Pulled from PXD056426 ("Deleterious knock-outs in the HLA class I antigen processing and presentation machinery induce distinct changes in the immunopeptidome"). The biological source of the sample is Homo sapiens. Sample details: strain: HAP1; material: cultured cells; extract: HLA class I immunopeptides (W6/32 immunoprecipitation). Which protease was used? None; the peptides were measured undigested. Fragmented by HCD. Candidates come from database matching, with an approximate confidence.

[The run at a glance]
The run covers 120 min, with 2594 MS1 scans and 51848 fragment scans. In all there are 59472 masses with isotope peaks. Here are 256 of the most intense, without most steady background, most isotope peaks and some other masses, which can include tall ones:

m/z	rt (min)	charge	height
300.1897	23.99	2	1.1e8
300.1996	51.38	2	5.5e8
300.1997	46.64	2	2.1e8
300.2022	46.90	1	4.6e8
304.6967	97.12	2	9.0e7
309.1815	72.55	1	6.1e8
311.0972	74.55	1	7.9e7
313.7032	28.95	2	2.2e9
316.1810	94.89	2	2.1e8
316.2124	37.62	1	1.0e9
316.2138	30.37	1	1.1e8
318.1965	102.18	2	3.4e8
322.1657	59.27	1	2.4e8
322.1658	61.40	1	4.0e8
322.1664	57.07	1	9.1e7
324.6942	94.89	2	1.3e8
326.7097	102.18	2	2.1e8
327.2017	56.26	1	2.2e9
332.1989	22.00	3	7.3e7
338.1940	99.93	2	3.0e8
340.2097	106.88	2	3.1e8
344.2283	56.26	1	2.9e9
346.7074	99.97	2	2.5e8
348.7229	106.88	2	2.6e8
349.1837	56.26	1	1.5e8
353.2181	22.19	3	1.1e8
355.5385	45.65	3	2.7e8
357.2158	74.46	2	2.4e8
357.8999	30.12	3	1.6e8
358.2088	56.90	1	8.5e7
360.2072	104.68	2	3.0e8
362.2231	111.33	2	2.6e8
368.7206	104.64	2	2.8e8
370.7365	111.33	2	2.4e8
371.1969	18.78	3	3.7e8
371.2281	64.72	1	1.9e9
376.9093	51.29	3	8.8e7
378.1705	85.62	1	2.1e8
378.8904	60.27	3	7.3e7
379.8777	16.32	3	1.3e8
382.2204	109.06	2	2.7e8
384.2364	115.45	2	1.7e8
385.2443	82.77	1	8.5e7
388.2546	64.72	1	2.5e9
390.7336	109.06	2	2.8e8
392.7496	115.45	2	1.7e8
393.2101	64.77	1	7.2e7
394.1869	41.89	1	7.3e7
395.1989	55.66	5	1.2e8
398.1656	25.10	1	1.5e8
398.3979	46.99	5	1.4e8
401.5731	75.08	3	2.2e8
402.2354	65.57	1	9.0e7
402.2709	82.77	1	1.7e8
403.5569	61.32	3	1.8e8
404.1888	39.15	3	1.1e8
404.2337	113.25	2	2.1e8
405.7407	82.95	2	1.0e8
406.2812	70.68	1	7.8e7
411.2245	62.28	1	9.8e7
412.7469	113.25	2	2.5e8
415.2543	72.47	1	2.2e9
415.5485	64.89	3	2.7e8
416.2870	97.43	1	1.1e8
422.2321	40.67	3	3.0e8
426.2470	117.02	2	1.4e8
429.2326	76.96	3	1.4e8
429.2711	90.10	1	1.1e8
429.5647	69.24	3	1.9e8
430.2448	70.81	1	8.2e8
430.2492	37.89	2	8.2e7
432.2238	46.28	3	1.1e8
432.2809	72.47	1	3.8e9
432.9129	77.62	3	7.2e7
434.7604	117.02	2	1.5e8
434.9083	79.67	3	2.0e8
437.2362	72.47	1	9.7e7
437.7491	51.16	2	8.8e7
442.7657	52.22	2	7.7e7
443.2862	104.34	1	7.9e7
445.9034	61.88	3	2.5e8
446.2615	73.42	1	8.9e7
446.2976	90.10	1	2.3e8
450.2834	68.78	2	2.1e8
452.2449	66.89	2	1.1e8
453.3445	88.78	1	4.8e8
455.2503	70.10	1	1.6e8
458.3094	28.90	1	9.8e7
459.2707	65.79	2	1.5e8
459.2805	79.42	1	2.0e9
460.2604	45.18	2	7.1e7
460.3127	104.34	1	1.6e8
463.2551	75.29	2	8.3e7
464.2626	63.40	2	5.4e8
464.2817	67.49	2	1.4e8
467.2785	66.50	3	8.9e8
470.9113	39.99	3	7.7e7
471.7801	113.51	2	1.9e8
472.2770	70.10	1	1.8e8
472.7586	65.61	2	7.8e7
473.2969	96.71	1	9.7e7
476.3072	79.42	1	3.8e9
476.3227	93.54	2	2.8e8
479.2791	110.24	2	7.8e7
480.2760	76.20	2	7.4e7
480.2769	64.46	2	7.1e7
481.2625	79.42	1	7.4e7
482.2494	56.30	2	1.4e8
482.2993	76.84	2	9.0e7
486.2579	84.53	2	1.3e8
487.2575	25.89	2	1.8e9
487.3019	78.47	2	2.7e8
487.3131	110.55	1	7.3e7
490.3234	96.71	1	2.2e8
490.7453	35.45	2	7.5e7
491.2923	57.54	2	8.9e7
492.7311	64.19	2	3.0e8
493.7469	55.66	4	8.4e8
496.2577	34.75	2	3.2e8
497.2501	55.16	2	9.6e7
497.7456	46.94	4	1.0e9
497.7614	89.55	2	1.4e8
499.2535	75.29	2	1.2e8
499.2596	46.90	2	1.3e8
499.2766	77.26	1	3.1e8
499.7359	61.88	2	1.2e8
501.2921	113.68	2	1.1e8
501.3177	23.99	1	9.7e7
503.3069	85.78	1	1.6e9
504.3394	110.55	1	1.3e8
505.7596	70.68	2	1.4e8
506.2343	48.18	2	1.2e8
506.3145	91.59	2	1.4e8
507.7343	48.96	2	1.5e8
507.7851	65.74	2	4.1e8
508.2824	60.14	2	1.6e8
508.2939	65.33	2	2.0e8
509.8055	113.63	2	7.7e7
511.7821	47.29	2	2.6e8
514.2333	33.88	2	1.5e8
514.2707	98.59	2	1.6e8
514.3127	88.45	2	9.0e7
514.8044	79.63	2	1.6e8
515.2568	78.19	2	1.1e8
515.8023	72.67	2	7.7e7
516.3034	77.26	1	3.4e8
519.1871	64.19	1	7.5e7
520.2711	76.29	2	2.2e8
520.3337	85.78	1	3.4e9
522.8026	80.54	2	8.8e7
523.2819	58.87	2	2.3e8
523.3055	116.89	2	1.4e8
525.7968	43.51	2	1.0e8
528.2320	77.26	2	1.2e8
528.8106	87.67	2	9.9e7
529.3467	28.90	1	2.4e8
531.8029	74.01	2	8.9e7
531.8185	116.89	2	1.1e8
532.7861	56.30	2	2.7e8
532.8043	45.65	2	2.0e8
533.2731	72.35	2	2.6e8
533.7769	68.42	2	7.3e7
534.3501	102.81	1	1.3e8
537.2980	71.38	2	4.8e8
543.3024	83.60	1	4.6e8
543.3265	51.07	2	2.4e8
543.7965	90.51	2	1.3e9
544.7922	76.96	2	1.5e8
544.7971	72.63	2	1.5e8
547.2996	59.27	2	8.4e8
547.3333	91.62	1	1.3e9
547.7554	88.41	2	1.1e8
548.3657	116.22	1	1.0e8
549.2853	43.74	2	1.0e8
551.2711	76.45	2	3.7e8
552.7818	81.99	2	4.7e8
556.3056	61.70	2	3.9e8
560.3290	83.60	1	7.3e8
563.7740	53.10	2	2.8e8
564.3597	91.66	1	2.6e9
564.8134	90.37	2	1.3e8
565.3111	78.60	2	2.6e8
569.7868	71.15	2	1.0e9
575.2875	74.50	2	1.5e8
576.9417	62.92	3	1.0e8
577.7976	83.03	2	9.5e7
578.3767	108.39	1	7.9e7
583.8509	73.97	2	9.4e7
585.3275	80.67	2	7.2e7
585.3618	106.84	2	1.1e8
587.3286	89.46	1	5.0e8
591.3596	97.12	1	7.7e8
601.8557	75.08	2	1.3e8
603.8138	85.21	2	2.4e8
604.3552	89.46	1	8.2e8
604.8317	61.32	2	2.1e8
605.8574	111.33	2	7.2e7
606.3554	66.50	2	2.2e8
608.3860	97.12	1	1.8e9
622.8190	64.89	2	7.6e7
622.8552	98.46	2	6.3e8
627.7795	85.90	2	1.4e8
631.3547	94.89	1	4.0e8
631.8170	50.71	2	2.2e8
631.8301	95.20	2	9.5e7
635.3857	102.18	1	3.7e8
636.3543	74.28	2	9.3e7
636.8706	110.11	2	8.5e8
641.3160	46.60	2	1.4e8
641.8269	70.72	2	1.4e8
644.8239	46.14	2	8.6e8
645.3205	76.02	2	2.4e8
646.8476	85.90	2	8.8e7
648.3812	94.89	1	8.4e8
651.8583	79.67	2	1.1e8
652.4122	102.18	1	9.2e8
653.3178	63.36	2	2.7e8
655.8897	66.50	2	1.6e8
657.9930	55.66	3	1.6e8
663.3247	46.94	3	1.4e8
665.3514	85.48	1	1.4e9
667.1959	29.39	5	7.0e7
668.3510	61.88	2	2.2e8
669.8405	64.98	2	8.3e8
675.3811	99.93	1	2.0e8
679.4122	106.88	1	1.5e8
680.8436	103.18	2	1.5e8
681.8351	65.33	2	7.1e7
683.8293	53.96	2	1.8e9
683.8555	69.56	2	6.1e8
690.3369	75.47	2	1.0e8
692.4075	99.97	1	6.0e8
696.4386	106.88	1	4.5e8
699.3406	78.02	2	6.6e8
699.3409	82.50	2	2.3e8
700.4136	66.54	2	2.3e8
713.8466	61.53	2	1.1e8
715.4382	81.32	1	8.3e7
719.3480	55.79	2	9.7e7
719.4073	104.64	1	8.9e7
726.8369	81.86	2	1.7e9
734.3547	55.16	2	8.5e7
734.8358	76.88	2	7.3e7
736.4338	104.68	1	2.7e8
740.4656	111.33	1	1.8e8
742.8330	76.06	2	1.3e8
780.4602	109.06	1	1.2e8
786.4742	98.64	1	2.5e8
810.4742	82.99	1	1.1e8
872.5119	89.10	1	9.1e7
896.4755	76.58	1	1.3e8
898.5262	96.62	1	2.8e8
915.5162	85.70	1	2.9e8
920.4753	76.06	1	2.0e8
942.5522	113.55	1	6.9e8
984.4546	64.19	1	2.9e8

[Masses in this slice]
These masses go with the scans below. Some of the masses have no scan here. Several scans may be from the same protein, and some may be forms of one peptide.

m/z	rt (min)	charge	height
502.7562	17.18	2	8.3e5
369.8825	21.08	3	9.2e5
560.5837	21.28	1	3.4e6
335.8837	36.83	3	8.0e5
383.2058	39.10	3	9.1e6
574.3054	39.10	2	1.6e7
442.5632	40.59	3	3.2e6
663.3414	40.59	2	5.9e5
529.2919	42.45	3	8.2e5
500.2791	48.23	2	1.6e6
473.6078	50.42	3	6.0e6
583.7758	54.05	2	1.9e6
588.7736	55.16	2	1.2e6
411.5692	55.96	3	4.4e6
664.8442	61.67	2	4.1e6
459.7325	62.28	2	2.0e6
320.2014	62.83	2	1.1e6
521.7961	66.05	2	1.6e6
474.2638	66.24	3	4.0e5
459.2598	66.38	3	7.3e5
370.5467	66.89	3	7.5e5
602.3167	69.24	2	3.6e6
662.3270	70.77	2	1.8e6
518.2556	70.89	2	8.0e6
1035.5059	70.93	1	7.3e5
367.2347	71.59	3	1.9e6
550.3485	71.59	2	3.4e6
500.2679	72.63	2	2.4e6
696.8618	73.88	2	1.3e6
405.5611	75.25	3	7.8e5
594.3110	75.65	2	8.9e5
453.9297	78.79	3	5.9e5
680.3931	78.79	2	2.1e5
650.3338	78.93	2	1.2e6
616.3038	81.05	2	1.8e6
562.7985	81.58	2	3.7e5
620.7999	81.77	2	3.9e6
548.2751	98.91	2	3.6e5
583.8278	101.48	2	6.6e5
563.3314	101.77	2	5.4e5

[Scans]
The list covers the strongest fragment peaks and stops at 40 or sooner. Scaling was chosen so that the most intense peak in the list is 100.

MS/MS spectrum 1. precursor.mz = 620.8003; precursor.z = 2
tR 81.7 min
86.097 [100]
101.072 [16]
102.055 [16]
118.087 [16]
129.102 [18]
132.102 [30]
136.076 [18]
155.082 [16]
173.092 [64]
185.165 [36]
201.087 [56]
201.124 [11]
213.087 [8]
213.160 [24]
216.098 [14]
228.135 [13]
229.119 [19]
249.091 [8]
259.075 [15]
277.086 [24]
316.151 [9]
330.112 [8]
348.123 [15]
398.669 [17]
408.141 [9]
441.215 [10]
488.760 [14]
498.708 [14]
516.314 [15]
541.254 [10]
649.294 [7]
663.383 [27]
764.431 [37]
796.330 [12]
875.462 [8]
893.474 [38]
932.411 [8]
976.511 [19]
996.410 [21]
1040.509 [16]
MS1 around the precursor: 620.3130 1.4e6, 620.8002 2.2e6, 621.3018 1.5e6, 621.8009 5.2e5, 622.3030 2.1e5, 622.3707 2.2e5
Peptide call: AEM(ox)ETFRDIL
Est. probability: 99%
Assignments:
  86.097 Imm-L/I
  102.055 Imm-E
  132.102 y(1)
  173.092 a(2)
  201.087 b(2)
  201.124 internal DI-CO
  229.119 internal DI
  249.091 internal EM(ox)-CO
  259.075 internal EM(ox)-H2O
  277.086 internal EM(ox)
  330.112 b(3)-H2O
  348.123 b(3)
  498.708 b(8)^2
  516.314 y(4)
  663.383 y(5)
  764.431 y(6)
  875.462 y(7)-H2O
  893.474 y(7)
  932.411 b(8)-CH4SO
  976.511 y(8)-CH4SO
  996.410 b(8)
  1040.509 y(8)

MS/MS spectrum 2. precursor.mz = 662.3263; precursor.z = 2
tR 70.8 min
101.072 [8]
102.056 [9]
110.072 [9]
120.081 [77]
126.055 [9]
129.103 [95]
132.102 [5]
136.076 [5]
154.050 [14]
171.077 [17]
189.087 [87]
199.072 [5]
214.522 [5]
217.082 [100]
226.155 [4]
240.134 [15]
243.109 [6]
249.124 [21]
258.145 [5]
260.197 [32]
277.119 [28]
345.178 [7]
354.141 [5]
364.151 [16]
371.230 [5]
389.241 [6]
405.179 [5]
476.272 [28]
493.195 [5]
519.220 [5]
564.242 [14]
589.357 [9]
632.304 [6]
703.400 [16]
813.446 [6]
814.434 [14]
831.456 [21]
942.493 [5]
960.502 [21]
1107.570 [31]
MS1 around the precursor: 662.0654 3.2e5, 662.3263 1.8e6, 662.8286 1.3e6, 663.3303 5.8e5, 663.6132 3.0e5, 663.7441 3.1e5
Peptide call: SEFEQNLSEKL
Est. probability: 99%
Assignments:
  101.072 Imm-Q
  102.056 Imm-E
  120.081 Imm-F
  132.102 y(1)
  189.087 a(2)
  199.072 b(2)-H2O
  217.082 b(2)
  240.134 internal EK-H2O
  243.109 internal QN
  249.124 internal EF-CO
  258.145 internal EK
  260.197 y(2)
  277.119 internal EF
  345.178 internal SEK
  364.151 b(3)
  371.230 y(3)-H2O
  389.241 y(3)
  405.179 internal FEQ
  476.272 y(4)
  493.195 b(4)
  519.220 internal FEQN
  589.357 y(5)
  703.400 y(6)
  813.446 y(7)-H2O
  814.434 y(7)-NH3
  831.456 y(7)
  942.493 y(8)-H2O
  960.502 y(8)
  1107.570 y(9)

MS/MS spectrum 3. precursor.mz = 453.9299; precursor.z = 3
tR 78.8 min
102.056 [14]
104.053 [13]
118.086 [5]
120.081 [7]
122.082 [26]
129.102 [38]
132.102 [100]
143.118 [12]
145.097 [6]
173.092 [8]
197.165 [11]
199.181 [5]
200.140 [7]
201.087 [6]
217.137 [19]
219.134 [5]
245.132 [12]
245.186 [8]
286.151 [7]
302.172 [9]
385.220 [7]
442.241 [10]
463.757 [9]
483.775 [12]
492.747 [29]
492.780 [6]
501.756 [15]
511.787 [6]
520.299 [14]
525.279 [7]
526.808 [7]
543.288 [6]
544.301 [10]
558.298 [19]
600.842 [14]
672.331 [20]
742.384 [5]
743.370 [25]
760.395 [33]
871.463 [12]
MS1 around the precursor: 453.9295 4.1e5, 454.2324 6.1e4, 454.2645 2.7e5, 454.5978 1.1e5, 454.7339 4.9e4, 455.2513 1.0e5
Peptide call: REVGTEAKMLLL
Est. probability: 99%
Assignments:
  102.056 Imm-E
  104.053 Imm-M
  132.102 y(1)
  173.092 internal EA-CO
  200.140 internal AK
  201.087 internal EA
  217.137 internal ML-CO
  245.132 internal ML
  245.186 y(2)
  286.151 b(2)
  385.220 b(3)
  442.241 b(4)
  492.747 b(9)-H2O^2
  501.756 b(9)^2
  525.279 b(5)-H2O
  543.288 b(5)
  558.298 b(10)^2
  672.331 b(6)
  743.370 b(7)
  871.463 b(8)

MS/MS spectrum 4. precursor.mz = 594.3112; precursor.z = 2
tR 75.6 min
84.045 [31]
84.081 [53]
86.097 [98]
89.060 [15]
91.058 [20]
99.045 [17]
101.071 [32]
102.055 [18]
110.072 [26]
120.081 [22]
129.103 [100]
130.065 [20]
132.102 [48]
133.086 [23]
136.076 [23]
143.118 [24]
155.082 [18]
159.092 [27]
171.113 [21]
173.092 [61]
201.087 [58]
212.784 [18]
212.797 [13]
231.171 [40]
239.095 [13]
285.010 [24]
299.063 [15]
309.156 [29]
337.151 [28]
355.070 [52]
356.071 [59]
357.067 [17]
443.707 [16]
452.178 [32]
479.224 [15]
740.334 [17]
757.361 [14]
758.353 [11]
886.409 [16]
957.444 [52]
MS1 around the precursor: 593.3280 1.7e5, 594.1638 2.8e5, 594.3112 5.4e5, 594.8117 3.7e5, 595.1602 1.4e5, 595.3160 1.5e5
Peptide call: AEQDKWQAVL
Est. probability: 99%
Assignments:
  84.045 Imm-E-H2O
  84.081 Imm-K-NH3
  86.097 Imm-L/I
  101.071 Imm-Q
  102.055 Imm-E
  132.102 y(1)
  159.092 Imm-W
  173.092 a(2)
  201.087 b(2)
  231.171 y(2)
  443.707 b(7)^2
  479.224 b(8)^2
  740.334 b(6)-H2O
  758.353 b(6)
  886.409 b(7)
  957.444 b(8)

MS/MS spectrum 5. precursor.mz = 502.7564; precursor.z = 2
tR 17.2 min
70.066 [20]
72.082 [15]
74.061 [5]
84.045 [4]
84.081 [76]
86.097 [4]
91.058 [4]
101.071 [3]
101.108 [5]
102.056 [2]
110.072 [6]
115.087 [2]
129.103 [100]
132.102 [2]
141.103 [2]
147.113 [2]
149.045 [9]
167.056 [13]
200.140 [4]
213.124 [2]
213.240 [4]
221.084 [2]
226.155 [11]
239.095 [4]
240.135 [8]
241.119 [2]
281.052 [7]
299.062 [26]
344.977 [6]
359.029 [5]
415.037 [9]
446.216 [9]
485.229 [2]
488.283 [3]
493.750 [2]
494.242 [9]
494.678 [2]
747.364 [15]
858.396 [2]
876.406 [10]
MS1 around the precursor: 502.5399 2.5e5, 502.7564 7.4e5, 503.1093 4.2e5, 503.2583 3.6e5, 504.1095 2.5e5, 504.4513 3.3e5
Peptide call: KESGDREAL
Est. probability: 90%
Assignments:
  84.045 Imm-E-H2O
  84.081 Imm-K-NH3
  86.097 Imm-L/I
  101.108 a(1)
  102.056 Imm-E
  132.102 y(1)
  240.135 b(2)-H2O
  241.119 b(2)-NH3
  488.283 y(4)
  493.750 p-H2O^2
  494.242 p-NH3^2
  747.364 y(7)
  858.396 y(8)-H2O
  876.406 y(8)

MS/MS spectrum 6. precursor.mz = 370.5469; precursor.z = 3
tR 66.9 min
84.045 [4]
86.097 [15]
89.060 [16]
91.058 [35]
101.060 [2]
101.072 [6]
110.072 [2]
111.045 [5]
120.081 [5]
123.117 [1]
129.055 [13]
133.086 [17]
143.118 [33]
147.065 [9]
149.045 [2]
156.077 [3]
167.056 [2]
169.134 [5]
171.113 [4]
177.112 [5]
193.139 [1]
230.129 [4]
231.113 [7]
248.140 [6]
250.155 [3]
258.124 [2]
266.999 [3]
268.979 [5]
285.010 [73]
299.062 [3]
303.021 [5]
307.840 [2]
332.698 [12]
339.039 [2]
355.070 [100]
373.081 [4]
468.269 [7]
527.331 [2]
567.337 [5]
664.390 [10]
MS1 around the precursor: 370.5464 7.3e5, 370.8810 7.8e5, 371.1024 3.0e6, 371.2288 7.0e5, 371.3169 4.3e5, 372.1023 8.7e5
Peptide call: GLQFPVGRVH
Est. probability: 99%
Assignments:
  84.045 Imm-Q-NH3
  86.097 Imm-L/I
  101.072 Imm-Q
  110.072 Imm-H
  120.081 Imm-F
  143.118 a(2)
  156.077 y(1)
  171.113 b(2)
  332.698 y(6)^2
  468.269 y(4)
  567.337 y(5)
  664.390 y(6)

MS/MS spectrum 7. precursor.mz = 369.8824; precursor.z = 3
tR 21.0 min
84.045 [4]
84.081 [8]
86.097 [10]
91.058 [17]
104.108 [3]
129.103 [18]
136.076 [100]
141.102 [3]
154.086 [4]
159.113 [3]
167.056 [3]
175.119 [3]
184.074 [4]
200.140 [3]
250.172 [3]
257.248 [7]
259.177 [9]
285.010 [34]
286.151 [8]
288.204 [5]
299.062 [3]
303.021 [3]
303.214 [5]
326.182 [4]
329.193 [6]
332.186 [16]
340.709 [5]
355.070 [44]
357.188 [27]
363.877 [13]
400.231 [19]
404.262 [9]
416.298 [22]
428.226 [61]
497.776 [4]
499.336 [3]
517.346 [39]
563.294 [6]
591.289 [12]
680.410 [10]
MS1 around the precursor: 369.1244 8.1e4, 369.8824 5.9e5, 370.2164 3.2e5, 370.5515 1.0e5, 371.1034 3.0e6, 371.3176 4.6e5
Peptide call: REAAYTKRL
Est. probability: 99%
Assignments:
  84.045 Imm-E-H2O
  84.081 Imm-K-NH3
  86.097 Imm-L/I
  136.076 Imm-Y
  200.140 y(3)-NH3^2
  250.172 y(4)-H2O^2
  259.177 y(4)^2
  286.151 b(2)
  288.204 y(2)
  329.193 a(3)
  340.709 y(5)^2
  357.188 b(3)
  363.877 p-H2O^3
  400.231 a(4)
  416.298 y(3)
  428.226 b(4)
  499.336 y(4)-H2O
  517.346 y(4)
  563.294 a(5)
  591.289 b(5)
  680.410 y(5)

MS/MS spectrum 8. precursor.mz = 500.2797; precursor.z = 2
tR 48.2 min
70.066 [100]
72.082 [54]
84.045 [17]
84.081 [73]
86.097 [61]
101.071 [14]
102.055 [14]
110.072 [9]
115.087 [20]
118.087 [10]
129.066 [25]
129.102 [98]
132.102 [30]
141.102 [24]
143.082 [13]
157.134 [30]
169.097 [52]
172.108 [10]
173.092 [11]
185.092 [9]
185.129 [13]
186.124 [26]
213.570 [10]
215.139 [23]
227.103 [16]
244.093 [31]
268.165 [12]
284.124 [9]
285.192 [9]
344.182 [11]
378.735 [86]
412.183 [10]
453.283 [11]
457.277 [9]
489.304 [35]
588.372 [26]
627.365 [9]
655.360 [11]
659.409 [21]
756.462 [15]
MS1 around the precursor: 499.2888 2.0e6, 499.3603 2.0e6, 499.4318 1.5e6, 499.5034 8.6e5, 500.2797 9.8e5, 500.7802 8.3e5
Peptide call: AGDPAVGKTAL
Est. probability: 99%
Assignments:
  70.066 Imm-P
  72.082 Imm-V
  84.081 Imm-K-NH3
  86.097 Imm-L/I
  101.071 a(2)
  129.066 b(2)
  132.102 y(1)
  141.102 internal PA-CO
  169.097 internal PA
  173.092 internal TA
  185.129 y(2)-H2O
  186.124 internal GK
  244.093 b(3)
  268.165 internal PAV
  284.124 internal DPA
  285.192 internal VGK
  378.735 y(8)^2
  412.183 b(5)
  453.283 internal PAVGK
  489.304 y(5)
  588.372 y(6)
  659.409 y(7)
  756.462 y(8)

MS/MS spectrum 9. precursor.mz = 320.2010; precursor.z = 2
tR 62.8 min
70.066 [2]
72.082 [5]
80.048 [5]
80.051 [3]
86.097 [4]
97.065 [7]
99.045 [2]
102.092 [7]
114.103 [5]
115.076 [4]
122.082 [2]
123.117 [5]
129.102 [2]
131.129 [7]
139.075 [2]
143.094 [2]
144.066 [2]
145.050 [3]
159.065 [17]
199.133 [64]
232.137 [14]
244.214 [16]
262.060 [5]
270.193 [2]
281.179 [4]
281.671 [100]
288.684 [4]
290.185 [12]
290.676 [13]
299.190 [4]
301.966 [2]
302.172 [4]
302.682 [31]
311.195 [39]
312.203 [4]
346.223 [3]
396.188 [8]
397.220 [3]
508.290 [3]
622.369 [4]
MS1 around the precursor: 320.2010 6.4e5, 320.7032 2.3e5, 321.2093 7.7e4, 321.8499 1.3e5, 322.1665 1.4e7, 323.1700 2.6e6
Peptide call: unidentified

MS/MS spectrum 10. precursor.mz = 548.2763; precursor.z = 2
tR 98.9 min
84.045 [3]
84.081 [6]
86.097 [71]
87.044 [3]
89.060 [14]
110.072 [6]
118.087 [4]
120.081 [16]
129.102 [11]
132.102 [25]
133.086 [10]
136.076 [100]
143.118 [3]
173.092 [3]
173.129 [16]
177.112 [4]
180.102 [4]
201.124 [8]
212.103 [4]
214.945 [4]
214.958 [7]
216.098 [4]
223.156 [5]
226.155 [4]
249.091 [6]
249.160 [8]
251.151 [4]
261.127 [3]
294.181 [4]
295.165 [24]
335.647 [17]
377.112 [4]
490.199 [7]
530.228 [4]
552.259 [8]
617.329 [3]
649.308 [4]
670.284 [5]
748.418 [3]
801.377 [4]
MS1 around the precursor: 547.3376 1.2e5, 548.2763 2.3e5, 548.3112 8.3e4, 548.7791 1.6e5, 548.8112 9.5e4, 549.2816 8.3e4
Peptide call: LM(ox)DNPTLYL
Est. probability: 70%
Assignments:
  86.097 Imm-L/I
  132.102 y(1)
  136.076 Imm-Y
  212.103 internal NP
  261.127 b(2)
  295.165 y(2)
  377.112 internal M(ox)DN
  490.199 b(4)
  670.284 b(6)-H2O
  801.377 b(7)

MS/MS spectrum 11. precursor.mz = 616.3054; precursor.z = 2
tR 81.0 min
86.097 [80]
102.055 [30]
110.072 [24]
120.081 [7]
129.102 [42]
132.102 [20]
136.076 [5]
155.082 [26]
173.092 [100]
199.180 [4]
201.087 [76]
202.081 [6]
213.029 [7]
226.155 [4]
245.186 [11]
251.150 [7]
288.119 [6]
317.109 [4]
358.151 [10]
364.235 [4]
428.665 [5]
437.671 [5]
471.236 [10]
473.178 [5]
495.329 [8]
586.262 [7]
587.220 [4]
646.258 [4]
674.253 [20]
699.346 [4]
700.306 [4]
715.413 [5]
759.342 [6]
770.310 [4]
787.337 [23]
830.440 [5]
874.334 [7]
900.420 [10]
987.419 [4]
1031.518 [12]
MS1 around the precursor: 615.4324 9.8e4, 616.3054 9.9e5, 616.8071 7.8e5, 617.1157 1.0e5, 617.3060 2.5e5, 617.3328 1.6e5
Peptide call: AESNDGYHIIL
Est. probability: 99%
Assignments:
  86.097 Imm-L/I
  102.055 Imm-E
  110.072 Imm-H
  132.102 y(1)
  136.076 Imm-Y
  173.092 a(2)
  201.087 b(2)
  202.081 internal SN
  245.186 y(2)
  251.150 internal HI
  288.119 b(3)
  317.109 internal SND
  358.151 internal GYH
  364.235 internal HII
  428.665 b(8)-H2O^2
  437.671 b(8)^2
  471.236 internal GYHI
  473.178 internal DGYH
  495.329 y(4)
  715.413 y(6)
  830.440 y(7)
  874.334 b(8)
  987.419 b(9)
  1031.518 y(9)

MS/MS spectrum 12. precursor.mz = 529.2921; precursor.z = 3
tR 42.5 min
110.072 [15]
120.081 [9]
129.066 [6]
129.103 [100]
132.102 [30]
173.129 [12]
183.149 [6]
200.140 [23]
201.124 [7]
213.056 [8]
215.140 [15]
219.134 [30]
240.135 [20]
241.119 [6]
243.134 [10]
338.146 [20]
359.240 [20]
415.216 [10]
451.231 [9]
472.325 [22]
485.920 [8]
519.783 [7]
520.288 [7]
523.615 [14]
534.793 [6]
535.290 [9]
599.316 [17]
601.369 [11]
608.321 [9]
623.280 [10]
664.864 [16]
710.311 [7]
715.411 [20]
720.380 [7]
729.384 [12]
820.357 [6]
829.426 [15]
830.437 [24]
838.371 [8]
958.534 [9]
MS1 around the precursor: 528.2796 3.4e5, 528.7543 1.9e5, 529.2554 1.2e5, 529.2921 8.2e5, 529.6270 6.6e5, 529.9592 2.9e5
Peptide call: KEIEQKDNEIARL
Est. probability: 99%
Assignments:
  132.102 y(1)
  215.140 internal EI-CO
  240.135 b(2)-H2O
  241.119 b(2)-NH3
  243.134 internal EI
  359.240 y(3)
  472.325 y(4)
  523.615 p-NH3^3
  534.793 y(9)-H2O^2
  535.290 y(9)-NH3^2
  599.316 y(10)-H2O^2
  601.369 y(5)
  608.321 y(10)^2
  664.864 y(11)^2
  715.411 y(6)
  720.380 y(12)-H2O^2
  729.384 y(12)^2
  830.437 y(7)
  958.534 y(8)
Further peaks fit a co-eluting peptide: AEHLGDSQSL (2+), giving y(2) 219.134, b(3) 338.146, b(4) 451.231, b(6) 623.280, b(7) 710.311, b(8) 838.371

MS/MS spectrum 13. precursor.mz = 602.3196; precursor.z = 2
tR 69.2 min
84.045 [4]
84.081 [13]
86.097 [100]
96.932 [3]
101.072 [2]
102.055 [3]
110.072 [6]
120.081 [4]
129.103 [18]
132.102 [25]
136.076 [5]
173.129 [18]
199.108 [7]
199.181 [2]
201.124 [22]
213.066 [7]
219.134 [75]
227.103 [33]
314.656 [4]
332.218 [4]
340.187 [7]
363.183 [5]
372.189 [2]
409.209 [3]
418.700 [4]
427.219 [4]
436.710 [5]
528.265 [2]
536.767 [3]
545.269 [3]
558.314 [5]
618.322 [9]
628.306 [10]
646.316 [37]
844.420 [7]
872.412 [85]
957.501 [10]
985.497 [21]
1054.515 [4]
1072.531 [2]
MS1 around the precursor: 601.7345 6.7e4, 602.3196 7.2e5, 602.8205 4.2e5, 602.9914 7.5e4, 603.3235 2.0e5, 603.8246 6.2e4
Peptide call: REATSTPEISL
Est. probability: 99%
Assignments:
  84.045 Imm-E-H2O
  86.097 Imm-L/I
  102.055 Imm-E
  132.102 y(1)
  199.108 internal TP
  201.124 y(2)-H2O
  219.134 y(2)
  227.103 internal PE
  314.656 b(6)-H2O^2
  332.218 y(3)
  340.187 internal PEI
  363.183 b(7)-H2O^2
  372.189 b(7)^2
  427.219 internal PEIS
  436.710 b(8)^2
  536.767 b(10)^2
  545.269 b(5)
  558.314 y(5)
  618.322 a(6)
  628.306 b(6)-H2O
  646.316 b(6)
  844.420 a(8)
  872.412 b(8)
  957.501 a(9)
  985.497 b(9)
  1054.515 b(10)-H2O
  1072.531 b(10)

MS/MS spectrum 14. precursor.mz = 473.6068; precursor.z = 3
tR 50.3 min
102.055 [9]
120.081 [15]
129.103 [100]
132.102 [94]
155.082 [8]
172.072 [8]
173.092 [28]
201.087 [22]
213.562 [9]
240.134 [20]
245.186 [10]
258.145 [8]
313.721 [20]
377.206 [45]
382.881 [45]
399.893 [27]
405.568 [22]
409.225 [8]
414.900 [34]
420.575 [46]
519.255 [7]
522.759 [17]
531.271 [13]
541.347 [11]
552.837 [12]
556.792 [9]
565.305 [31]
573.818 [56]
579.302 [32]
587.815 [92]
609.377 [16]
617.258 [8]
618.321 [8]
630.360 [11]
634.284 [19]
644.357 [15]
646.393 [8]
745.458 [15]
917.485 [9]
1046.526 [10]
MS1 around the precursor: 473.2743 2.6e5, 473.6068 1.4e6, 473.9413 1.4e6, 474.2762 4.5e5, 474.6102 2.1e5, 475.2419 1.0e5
Peptide call: KENFDKKGNIIL
Est. probability: 99%
Assignments:
  102.055 Imm-E
  120.081 Imm-F
  132.102 y(1)
  240.134 b(2)-H2O
  245.186 y(2)
  258.145 b(2)
  519.255 b(4)
  522.759 b(9)-NH3^2
  531.271 b(9)^2
  579.302 b(10)-NH3^2
  587.815 b(10)^2
  617.258 b(5)-NH3
  634.284 b(5)
  644.357 b(11)^2

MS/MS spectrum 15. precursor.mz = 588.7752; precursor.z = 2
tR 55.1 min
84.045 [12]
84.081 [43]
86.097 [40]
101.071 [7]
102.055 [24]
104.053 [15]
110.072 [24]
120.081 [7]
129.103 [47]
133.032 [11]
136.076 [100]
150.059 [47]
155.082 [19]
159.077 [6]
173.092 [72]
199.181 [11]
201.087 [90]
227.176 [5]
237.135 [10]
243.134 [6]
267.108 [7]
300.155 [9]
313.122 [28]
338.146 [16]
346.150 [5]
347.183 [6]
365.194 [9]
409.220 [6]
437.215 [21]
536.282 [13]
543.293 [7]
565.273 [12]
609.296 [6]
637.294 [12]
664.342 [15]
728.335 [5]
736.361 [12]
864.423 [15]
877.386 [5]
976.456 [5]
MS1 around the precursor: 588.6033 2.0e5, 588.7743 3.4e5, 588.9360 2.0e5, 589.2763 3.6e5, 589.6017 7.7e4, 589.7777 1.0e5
Peptide call: AEVAEHVQYM
Est. probability: 99%
Assignments:
  84.045 Imm-E-H2O
  101.071 Imm-Q
  102.055 Imm-E
  104.053 Imm-M
  110.072 Imm-H
  136.076 Imm-Y
  150.059 y(1)
  173.092 a(2)
  201.087 b(2)
  237.135 internal HV
  267.108 internal EH
  300.155 b(3)
  313.122 y(2)
  338.146 internal AEH
  365.194 internal HVQ
  437.215 internal VAEH
  609.296 a(6)
  637.294 b(6)
  736.361 b(7)
  864.423 b(8)
  877.386 y(7)
  976.456 y(8)

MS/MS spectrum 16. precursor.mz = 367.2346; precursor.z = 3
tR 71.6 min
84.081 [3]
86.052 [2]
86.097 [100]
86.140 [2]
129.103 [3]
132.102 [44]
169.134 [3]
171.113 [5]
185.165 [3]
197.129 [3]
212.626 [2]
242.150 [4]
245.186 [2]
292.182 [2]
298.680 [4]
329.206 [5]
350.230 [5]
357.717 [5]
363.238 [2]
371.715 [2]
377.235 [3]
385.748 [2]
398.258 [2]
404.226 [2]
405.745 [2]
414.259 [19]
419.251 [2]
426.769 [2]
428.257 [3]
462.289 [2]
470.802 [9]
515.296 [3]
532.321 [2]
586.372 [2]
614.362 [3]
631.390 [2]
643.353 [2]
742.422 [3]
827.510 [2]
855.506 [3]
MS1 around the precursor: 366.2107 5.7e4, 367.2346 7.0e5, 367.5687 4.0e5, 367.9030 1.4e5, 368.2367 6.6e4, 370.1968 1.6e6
Peptide call: RETKVLGALL
Est. probability: 90%
Assignments:
  84.081 Imm-K-NH3
  86.097 Imm-L/I
  132.102 y(1)
  171.113 internal LG
  242.150 internal LGA
  245.186 y(2)
  298.680 b(5)-H2O^2
  419.251 b(8)-H2O^2
  428.257 b(8)^2
  515.296 b(4)
  586.372 a(5)
  614.362 b(5)
  827.510 a(8)
  855.506 b(8)

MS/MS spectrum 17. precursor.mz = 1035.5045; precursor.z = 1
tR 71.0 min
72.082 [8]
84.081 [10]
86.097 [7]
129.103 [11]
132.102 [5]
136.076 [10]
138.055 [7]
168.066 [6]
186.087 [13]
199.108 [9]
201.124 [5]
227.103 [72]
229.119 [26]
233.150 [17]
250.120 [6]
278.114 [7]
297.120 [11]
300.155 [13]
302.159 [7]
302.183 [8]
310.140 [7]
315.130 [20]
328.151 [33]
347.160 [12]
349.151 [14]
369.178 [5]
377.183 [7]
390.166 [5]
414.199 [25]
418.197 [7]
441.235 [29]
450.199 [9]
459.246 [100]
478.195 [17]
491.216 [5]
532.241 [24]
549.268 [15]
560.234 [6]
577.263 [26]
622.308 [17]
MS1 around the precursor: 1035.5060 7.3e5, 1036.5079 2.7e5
Peptide call: VEANYPETL
Est. probability: 99%
Assignments:
  72.082 Imm-V
  86.097 Imm-L/I
  132.102 y(1)
  136.076 Imm-Y
  186.087 internal AN
  199.108 internal PE-CO
  201.124 a(2)
  227.103 internal PE
  229.119 b(2)
  233.150 y(2)
  250.120 internal NY-CO
  278.114 internal NY
  297.120 internal EAN-H2O
  300.155 b(3)
  310.140 internal PET-H2O
  315.130 internal EAN
  328.151 internal PET
  349.151 internal ANY
  390.166 internal YPE
  414.199 b(4)
  441.235 y(4)-H2O
  459.246 y(4)
  478.195 internal EANY
  491.216 internal YPET
  549.268 a(5)
  560.234 b(5)-NH3
  577.263 b(5)
  622.308 y(5)

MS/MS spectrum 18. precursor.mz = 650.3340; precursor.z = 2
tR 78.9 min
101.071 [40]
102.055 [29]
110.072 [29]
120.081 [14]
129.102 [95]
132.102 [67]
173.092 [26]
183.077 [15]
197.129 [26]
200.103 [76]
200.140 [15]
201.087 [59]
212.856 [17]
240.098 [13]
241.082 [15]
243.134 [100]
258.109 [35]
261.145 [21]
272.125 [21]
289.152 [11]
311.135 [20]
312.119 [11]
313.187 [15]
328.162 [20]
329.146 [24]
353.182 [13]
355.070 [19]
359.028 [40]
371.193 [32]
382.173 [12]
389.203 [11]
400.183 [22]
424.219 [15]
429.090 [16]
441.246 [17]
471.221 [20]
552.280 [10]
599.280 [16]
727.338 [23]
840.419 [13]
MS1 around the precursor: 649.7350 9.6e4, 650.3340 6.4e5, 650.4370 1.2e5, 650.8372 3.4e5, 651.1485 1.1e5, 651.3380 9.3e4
Peptide call: AEAQAQQLAQEL
Est. probability: 99%
Assignments:
  101.071 Imm-Q
  102.055 Imm-E
  132.102 y(1)
  173.092 a(2)
  183.077 b(2)-H2O
  200.103 internal AQ
  201.087 b(2)
  240.098 internal QE-H2O
  243.134 y(2)-H2O
  258.109 internal QE
  261.145 y(2)
  272.125 b(3)
  311.135 internal EAQ-H2O
  313.187 internal QLA
  328.162 internal QAQ
  329.146 internal EAQ
  371.193 y(3)-H2O
  382.173 b(4)-H2O
  389.203 y(3)
  400.183 b(4)
  441.246 internal AQQL
  471.221 b(5)
  599.280 b(6)
  727.338 b(7)
  840.419 b(8)

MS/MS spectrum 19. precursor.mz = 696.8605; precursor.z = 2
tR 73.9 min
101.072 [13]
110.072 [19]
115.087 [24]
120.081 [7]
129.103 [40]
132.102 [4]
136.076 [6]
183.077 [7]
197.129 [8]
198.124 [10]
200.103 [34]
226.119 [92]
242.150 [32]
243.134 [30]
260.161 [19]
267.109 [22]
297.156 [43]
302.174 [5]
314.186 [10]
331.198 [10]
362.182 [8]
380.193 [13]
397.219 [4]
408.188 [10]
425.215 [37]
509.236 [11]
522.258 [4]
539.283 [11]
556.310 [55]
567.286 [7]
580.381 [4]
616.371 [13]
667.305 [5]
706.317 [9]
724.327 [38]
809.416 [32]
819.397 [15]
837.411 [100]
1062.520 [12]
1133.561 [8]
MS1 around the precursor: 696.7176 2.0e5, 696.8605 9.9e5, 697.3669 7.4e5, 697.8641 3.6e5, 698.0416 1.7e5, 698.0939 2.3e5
Peptide call: HEIEGTGLPQAQL
Est. probability: 99%
Assignments:
  101.072 Imm-Q
  110.072 Imm-H
  132.102 y(1)
  198.124 internal PQ-CO
  200.103 internal QA
  226.119 internal PQ
  242.150 y(2)-H2O
  243.134 y(2)-NH3
  260.161 y(2)
  267.109 b(2)
  297.156 internal PQA
  331.198 y(3)
  362.182 b(3)-H2O
  380.193 b(3)
  425.215 internal PQAQ
  509.236 b(4)
  539.283 y(5)-NH3
  556.310 y(5)
  567.286 b(11)^2
  667.305 b(6)
  706.317 b(7)-H2O
  724.327 b(7)
  809.416 a(8)
  819.397 b(8)-H2O
  837.411 b(8)
  1062.520 b(10)
  1133.561 b(11)

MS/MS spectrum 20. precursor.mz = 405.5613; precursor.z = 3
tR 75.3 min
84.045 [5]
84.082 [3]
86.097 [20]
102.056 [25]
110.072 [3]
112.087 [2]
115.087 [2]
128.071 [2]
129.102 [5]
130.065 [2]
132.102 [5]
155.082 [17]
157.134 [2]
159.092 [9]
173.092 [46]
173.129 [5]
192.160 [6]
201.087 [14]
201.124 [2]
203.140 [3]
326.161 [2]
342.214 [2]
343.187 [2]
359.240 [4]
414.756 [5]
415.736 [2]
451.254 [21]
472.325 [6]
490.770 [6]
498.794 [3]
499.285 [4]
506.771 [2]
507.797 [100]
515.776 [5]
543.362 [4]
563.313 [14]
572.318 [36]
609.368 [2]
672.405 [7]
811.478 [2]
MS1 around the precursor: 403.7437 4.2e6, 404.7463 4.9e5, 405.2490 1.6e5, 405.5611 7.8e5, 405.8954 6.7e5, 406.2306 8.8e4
Peptide call: AEWREALRAL
Est. probability: 99%
Assignments:
  84.045 Imm-E-H2O
  86.097 Imm-L/I
  102.056 Imm-E
  112.087 Imm-R-NH3
  132.102 y(1)
  159.092 Imm-W
  173.092 a(2)
  201.087 b(2)
  203.140 y(2)
  342.214 y(3)-NH3
  343.187 internal WR
  359.240 y(3)
  414.756 y(7)^2
  472.325 y(4)
  498.794 y(8)-H2O^2
  499.285 y(8)-NH3^2
  506.771 b(8)^2
  507.797 y(8)^2
  543.362 y(5)
  563.313 y(9)-H2O^2
  572.318 y(9)^2
  672.405 y(6)
  811.478 y(7)-NH3

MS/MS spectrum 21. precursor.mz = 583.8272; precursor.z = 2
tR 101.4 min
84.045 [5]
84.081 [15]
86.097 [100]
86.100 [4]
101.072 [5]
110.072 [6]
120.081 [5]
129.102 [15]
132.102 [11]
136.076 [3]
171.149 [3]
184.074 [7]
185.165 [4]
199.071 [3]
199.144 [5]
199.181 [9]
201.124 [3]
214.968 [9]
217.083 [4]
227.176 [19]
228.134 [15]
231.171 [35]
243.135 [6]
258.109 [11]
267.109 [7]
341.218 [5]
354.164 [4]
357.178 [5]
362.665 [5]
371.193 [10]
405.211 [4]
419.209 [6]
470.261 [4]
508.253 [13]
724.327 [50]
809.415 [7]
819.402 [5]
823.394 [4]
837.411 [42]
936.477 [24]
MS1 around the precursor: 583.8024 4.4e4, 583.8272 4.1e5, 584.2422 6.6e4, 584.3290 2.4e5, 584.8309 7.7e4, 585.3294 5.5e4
Peptide call: HEAGITDIVVL
Est. probability: 99%
Assignments:
  84.045 Imm-E-H2O
  86.097 Imm-L/I
  110.072 Imm-H
  132.102 y(1)
  171.149 internal VV-CO
  199.071 internal TD-H2O
  199.144 internal VV
  217.083 internal TD
  231.171 y(2)
  258.109 internal EAG
  267.109 b(2)
  362.665 b(7)^2
  371.193 internal EAGI
  419.209 b(8)^2
  508.253 b(5)
  724.327 b(7)
  809.415 a(8)
  819.402 b(8)-H2O
  837.411 b(8)
  936.477 b(9)

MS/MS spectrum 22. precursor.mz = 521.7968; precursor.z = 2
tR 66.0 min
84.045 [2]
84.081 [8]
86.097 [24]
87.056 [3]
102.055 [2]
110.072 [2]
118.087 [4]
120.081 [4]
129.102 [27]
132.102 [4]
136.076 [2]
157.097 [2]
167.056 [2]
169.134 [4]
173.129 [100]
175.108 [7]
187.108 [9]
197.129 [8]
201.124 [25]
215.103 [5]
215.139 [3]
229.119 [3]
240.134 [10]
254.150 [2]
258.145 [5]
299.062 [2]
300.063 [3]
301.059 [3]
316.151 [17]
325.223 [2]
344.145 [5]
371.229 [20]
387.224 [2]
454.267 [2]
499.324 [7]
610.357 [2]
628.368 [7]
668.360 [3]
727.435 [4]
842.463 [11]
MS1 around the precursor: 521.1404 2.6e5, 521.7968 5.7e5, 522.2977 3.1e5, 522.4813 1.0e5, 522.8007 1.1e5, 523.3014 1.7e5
Peptide call: SLDVEKPVGV
Est. probability: 99%
Assignments:
  84.045 Imm-E-H2O
  84.081 Imm-K-NH3
  86.097 Imm-L/I
  102.055 Imm-E
  118.087 y(1)
  157.097 y(2)-H2O
  169.134 internal PV-CO
  173.129 a(2)
  175.108 y(2)
  187.108 internal DV-CO
  197.129 internal PV
  201.124 b(2)
  215.103 internal DV
  229.119 internal LD
  240.134 internal EK-H2O
  254.150 internal PVG
  258.145 internal EK
  316.151 b(3)
  325.223 internal KPV
  344.145 internal DVE
  371.229 y(4)
  454.267 internal VEKP
  499.324 y(5)
  610.357 y(6)-H2O
  628.368 y(6)
  727.435 y(7)
  842.463 y(8)

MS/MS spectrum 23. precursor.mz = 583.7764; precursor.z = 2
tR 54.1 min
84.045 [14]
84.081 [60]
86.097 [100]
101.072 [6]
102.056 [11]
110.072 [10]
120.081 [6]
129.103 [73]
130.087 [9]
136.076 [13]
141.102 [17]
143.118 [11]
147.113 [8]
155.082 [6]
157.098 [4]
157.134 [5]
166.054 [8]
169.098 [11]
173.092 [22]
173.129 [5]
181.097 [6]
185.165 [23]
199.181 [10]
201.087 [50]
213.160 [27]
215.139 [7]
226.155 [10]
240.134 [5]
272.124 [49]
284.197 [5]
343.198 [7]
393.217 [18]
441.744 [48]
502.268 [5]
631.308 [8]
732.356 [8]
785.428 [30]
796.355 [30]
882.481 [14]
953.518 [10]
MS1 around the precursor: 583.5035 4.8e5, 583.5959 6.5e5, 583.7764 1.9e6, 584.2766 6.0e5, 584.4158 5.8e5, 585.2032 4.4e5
Peptide call: AEAVPKFEEM(ox)
Est. probability: 60%
Assignments:
  84.045 Imm-E-H2O
  84.081 Imm-K-NH3
  102.056 Imm-E
  120.081 Imm-F
  166.054 y(1)
  173.092 a(2)
  201.087 b(2)
  272.124 b(3)
  502.268 internal PKFE
  631.308 internal PKFEE
  732.356 y(6)-CH4SO
  796.355 y(6)

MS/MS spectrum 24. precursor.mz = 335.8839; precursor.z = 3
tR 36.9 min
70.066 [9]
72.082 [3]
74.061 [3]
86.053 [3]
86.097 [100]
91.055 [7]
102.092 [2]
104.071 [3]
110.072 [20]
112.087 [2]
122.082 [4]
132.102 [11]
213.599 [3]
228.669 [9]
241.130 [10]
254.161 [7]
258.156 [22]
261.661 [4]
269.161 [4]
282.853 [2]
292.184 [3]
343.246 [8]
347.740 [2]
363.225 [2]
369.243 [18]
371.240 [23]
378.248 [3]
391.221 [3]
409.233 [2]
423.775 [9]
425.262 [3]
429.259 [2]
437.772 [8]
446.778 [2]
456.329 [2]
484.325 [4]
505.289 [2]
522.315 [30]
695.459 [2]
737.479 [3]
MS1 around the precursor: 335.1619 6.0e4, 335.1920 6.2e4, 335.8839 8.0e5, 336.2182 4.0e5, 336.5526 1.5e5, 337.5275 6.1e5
Peptide call: TRIIPRHL
Est. probability: 99%
Assignments:
  70.066 Imm-P
  74.061 a(1)
  86.097 Imm-L/I
  110.072 Imm-H
  112.087 Imm-R-NH3
  132.102 y(1)
  241.130 b(2)-NH3
  254.161 internal PR
  258.156 b(2)
  261.661 y(4)^2
  269.161 y(2)
  343.246 a(3)
  369.243 b(6)^2
  371.240 b(3)
  391.221 internal PRH
  425.262 y(3)
  429.259 b(7)-NH3^2
  437.772 b(7)^2
  456.329 a(4)
  484.325 b(4)
  505.289 y(4)-NH3
  522.315 y(4)
  737.479 b(6)

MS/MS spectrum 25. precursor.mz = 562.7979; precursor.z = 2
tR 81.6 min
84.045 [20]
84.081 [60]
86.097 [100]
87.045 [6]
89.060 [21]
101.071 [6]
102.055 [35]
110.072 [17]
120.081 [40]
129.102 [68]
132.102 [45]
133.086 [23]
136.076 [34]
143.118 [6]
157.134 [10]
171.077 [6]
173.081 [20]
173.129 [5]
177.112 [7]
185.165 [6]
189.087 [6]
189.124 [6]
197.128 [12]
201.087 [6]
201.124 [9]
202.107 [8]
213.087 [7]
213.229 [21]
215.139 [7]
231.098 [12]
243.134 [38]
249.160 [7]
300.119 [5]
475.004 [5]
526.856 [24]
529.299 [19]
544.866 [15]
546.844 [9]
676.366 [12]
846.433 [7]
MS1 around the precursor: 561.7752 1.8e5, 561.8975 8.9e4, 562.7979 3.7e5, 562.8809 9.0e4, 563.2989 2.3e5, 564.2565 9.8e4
Peptide call: KESALFSTEL
Est. probability: 90%
Assignments:
  84.045 Imm-E-H2O
  84.081 Imm-K-NH3
  86.097 Imm-L/I
  102.055 Imm-E
  120.081 Imm-F
  132.102 y(1)
  243.134 y(2)-H2O
  529.299 b(5)
  676.366 b(6)
  846.433 b(8)-H2O

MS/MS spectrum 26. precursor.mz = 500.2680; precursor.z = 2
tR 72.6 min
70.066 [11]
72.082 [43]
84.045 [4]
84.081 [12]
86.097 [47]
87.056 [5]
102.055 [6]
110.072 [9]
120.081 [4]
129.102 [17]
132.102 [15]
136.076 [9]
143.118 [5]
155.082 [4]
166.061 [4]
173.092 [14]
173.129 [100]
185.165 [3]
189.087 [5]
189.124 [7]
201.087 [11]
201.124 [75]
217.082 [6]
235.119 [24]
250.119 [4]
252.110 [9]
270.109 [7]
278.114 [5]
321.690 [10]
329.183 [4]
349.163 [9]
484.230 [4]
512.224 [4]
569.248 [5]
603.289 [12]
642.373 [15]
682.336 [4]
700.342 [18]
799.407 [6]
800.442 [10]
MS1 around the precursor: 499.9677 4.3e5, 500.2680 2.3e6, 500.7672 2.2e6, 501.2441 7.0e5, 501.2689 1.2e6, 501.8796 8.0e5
Peptide call: SLVPHNYGL
Est. probability: 99%
Assignments:
  70.066 Imm-P
  72.082 Imm-V
  86.097 Imm-L/I
  87.056 Imm-N
  110.072 Imm-H
  132.102 y(1)
  136.076 Imm-Y
  173.129 a(2)
  189.124 y(2)
  201.124 b(2)
  235.119 internal PH
  250.119 internal NY-CO
  252.110 internal HN
  278.114 internal NY
  349.163 internal PHN
  512.224 internal PHNY
  569.248 internal PHNYG
  603.289 y(5)
  700.342 y(6)
  799.407 y(7)

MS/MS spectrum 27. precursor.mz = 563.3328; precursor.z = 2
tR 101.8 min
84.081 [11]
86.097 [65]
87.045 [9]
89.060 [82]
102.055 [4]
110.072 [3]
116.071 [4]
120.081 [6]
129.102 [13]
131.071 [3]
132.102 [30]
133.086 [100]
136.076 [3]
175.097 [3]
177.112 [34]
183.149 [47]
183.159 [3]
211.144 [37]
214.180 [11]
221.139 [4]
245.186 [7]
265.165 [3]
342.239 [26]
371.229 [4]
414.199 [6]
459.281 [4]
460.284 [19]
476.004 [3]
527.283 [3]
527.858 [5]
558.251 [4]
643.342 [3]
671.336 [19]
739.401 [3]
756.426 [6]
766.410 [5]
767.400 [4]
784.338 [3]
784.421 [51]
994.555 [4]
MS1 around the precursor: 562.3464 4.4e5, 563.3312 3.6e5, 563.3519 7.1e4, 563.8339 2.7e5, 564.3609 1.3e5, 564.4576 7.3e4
Peptide call: KENGELLPIL
Est. probability: 99%
Assignments:
  84.081 Imm-K-NH3
  86.097 Imm-L/I
  102.055 Imm-E
  132.102 y(1)
  245.186 y(2)
  342.239 y(3)
  414.199 internal NGEL
  558.251 b(5)
  643.342 a(6)
  671.336 b(6)
  756.426 a(7)
  766.410 b(7)-H2O
  767.400 b(7)-NH3
  784.421 b(7)
  994.555 b(9)

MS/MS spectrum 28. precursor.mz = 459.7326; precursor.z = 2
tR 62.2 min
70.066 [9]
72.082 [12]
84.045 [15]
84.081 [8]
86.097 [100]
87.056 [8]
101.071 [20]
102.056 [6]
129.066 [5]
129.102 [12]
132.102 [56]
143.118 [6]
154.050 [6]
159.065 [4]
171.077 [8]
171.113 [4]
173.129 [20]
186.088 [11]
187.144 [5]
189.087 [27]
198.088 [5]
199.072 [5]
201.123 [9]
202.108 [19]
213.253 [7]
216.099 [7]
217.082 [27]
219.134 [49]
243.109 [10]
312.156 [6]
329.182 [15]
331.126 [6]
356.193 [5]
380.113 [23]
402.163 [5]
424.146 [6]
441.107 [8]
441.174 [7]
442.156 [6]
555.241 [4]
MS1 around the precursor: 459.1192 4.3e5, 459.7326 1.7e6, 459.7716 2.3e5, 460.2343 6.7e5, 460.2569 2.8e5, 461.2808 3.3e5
Peptide call: SENAGIQSL
Est. probability: 99%
Assignments:
  84.045 Imm-E-H2O
  86.097 Imm-L/I
  87.056 Imm-N
  101.071 Imm-Q
  102.056 Imm-E
  129.066 internal AG
  132.102 y(1)
  143.118 internal GI-CO
  171.113 internal GI
  186.088 internal NA
  189.087 a(2)
  198.088 internal QS-H2O
  199.072 b(2)-H2O
  201.123 y(2)-H2O
  216.099 internal QS
  217.082 b(2)
  219.134 y(2)
  243.109 internal NAG
  329.182 y(3)-H2O
  331.126 b(3)
  356.193 internal NAGI
  402.163 b(4)
  441.174 b(5)-H2O
  442.156 b(5)-NH3
  555.241 b(6)-NH3

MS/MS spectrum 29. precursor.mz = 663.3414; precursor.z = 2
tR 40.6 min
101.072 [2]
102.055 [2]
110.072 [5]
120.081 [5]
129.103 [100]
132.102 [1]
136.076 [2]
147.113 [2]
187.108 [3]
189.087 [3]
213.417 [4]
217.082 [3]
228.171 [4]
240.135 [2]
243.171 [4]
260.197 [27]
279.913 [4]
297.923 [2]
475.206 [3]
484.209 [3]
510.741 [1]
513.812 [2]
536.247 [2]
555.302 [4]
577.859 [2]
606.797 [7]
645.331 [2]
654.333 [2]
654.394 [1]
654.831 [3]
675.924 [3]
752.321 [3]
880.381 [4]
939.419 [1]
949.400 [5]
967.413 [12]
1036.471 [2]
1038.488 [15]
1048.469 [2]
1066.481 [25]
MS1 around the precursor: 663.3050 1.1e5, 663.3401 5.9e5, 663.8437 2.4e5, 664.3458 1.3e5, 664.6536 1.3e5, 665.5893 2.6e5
Peptide call: SEYRSEQSVKL
Est. probability: 99%
Assignments:
  101.072 Imm-Q
  102.055 Imm-E
  132.102 y(1)
  136.076 Imm-Y
  189.087 a(2)
  217.082 b(2)
  243.171 y(2)-NH3
  260.197 y(2)
  475.206 b(8)-H2O^2
  484.209 b(8)^2
  536.247 b(4)
  555.302 y(9)^2
  654.333 p-H2O^2
  654.831 p-NH3^2
  752.321 b(6)
  880.381 b(7)
  939.419 a(8)
  949.400 b(8)-H2O
  967.413 b(8)
  1038.488 a(9)
  1048.469 b(9)-H2O
  1066.481 b(9)

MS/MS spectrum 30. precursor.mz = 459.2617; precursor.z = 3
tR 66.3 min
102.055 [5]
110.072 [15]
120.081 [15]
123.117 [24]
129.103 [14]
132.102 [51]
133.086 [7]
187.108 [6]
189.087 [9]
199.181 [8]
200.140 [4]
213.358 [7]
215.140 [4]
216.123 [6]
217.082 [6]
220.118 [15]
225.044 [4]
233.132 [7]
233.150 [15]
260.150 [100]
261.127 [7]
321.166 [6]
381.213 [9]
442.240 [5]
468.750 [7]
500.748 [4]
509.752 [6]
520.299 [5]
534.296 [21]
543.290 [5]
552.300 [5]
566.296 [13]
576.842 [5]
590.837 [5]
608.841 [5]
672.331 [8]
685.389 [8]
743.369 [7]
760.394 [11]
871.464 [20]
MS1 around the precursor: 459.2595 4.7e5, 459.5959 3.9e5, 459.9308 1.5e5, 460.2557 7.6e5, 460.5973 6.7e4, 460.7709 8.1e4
Compared with scan 3, this peptide measures about 16.00 Da heavier. Shared peaks include scan 3's b(4), b(5), b(6), b(7), b(8) and y(1). Moved by the same mass, divided by the ion's charge: that scan's b(9)^2 to 509.752, b(10)^2 to 566.296.
Peptide call: REVGTEAKM(ox)LLL
Est. probability: 99%
Assignments:
  102.055 Imm-E
  132.102 y(1)
  442.240 b(4)
  500.748 b(9)-H2O^2
  509.752 b(9)^2
  543.290 b(5)
  566.296 b(10)^2
  672.331 b(6)
  743.369 b(7)
  871.464 b(8)

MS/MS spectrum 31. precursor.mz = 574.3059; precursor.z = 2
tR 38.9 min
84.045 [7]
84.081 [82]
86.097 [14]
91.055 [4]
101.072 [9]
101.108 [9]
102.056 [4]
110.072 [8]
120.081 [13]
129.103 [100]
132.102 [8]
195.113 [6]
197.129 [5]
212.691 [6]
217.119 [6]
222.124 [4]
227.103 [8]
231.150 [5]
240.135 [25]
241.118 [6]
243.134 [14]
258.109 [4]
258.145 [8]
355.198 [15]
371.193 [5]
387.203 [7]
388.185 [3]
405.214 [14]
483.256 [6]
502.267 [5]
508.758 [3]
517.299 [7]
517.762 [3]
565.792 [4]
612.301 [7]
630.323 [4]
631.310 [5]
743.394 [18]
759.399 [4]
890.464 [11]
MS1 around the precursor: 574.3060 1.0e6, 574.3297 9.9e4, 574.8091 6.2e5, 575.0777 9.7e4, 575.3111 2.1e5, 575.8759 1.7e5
Peptide call: KEFPEKQEL
Est. probability: 99%
Assignments:
  84.045 Imm-E-H2O
  84.081 Imm-K-NH3
  86.097 Imm-L/I
  101.072 Imm-Q
  101.108 a(1)
  102.056 Imm-E
  120.081 Imm-F
  132.102 y(1)
  240.135 b(2)-H2O
  241.118 b(2)-NH3
  243.134 y(2)-H2O
  258.145 b(2)
  355.198 internal PEK
  371.193 y(3)-H2O
  387.203 b(3)-H2O
  388.185 b(3)-NH3
  405.214 b(3)
  483.256 internal PEKQ
  502.267 b(4)
  508.758 b(8)^2
  517.299 y(4)
  565.792 p-NH3^2
  612.301 internal PEKQE
  631.310 b(5)
  743.394 y(6)
  759.399 b(6)
  890.464 y(7)

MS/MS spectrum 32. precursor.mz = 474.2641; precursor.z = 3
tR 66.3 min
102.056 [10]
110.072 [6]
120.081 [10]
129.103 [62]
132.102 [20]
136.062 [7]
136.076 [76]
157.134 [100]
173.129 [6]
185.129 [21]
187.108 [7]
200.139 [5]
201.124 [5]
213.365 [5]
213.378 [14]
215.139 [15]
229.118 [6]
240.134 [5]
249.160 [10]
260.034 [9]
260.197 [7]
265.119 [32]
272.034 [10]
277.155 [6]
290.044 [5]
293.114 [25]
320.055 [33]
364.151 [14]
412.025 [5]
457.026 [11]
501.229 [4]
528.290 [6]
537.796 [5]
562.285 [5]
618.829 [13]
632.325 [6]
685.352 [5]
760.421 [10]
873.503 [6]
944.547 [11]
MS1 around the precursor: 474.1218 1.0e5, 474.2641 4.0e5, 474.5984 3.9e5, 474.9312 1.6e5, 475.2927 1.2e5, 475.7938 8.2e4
Peptide call: ALYEALKENEKL
Est. probability: 99%
Assignments:
  102.056 Imm-E
  132.102 y(1)
  136.076 Imm-Y
  157.134 a(2)
  185.129 b(2)
  249.160 internal LY-CO
  260.197 y(2)
  265.119 internal YE-CO
  277.155 internal LY
  293.114 internal YE
  364.151 internal YEA
  501.229 internal KENE
  528.290 y(9)-H2O^2
  618.829 y(10)^2
  632.325 y(5)
  760.421 y(6)
  873.503 y(7)
  944.547 y(8)

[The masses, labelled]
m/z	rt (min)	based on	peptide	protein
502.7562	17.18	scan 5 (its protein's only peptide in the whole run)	KESGDREAL	FN3KRP (rests on one peptide)
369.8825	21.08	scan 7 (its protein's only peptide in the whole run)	REAAYTKRL	TK1 (rests on one peptide)
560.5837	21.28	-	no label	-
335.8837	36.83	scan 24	TRIIPRHL	H2AC7 (or a close relative)
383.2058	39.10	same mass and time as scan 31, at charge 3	KEFPEKQEL	ZER1
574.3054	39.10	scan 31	KEFPEKQEL	ZER1
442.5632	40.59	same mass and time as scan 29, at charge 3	SEYRSEQSVKL	ZER1
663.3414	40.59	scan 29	SEYRSEQSVKL	ZER1
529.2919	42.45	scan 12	KEIEQKDNEIARL	GMNN
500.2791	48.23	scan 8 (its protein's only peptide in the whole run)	AGDPAVGKTAL	IFT27 (rests on one peptide)
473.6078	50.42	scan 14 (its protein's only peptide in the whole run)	KENFDKKGNIIL	FAM120B (rests on one peptide)
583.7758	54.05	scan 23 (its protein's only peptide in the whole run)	AEAVPKFEEM(ox) (uncertain)	RAMAC, if the peptide is right (rests on one peptide)
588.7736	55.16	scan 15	AEVAEHVQYM	GMNN
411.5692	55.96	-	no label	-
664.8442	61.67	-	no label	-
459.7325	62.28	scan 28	SENAGIQSL	RAI14
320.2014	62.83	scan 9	no label	-
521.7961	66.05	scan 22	SLDVEKPVGV	GSE1
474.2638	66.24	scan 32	ALYEALKENEKL	GMNN
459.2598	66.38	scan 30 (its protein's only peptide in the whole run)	REVGTEAKM(ox)LLL	PAAF1 (rests on one peptide)
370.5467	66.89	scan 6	GLQFPVGRVH	H2AC7 (or a close relative)
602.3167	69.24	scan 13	REATSTPEISL	RNF4
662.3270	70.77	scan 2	SEFEQNLSEKL	IMMT
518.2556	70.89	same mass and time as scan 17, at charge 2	VEANYPETL	SEC14L1
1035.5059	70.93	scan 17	VEANYPETL	SEC14L1
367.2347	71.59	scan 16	RETKVLGALL	TRAPPC5
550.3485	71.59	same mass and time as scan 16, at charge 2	RETKVLGALL	TRAPPC5
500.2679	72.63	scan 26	SLVPHNYGL	NIBAN2
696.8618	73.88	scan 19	HEIEGTGLPQAQL	NIBAN2
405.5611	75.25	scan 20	AEWREALRAL	C8orf33
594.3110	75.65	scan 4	AEQDKWQAVL	NIBAN2
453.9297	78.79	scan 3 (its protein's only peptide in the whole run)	REVGTEAKMLLL	PAAF1 (rests on one peptide)
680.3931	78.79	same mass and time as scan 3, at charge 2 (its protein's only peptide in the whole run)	REVGTEAKMLLL	PAAF1 (rests on one peptide)
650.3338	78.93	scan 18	AEAQAQQLAQEL	C8orf33
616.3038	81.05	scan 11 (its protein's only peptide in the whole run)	AESNDGYHIIL	TFCP2L1 (rests on one peptide)
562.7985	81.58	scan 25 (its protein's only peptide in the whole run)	KESALFSTEL	NELFB (rests on one peptide)
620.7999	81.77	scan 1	AEM(ox)ETFRDIL	CERT1
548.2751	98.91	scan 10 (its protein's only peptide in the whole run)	LM(ox)DNPTLYL (uncertain)	TAF6, if the peptide is right (rests on one peptide)
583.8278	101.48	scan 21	HEAGITDIVVL	HDDC3
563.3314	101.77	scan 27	KENGELLPIL	GLRX3

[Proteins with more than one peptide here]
- Scans 4, 19 and 26: 3 peptides of Protein Niban 2 (NIBAN2, Q96TA1). These scans cover residues 46-58, 90-98 and 178-187 of its 746 residues.
- Scans 6 and 24: 2 peptides of Histone H2A type 1-D (H2AC7, P20671). These scans cover residues 23-32 and 77-84 of its 130 residues. Each could also come from a close relative.
- Scans 12, 15 and 32: 3 peptides of Geminin (GMNN, O75496). These scans cover residues 109-120, 122-134 and 142-151 of its 209 residues.
- Scans 18 and 20: 2 peptides of UPF0488 protein C8orf33 (C8orf33, Q9H7E9). These scans cover residues 103-114 and 172-181 of its 229 residues.
- Scans 29 and 31: 2 peptides of Protein zer-1 homolog (ZER1, Q7Z7L7). These scans cover residues 424-434 and 579-587 of its 766 residues.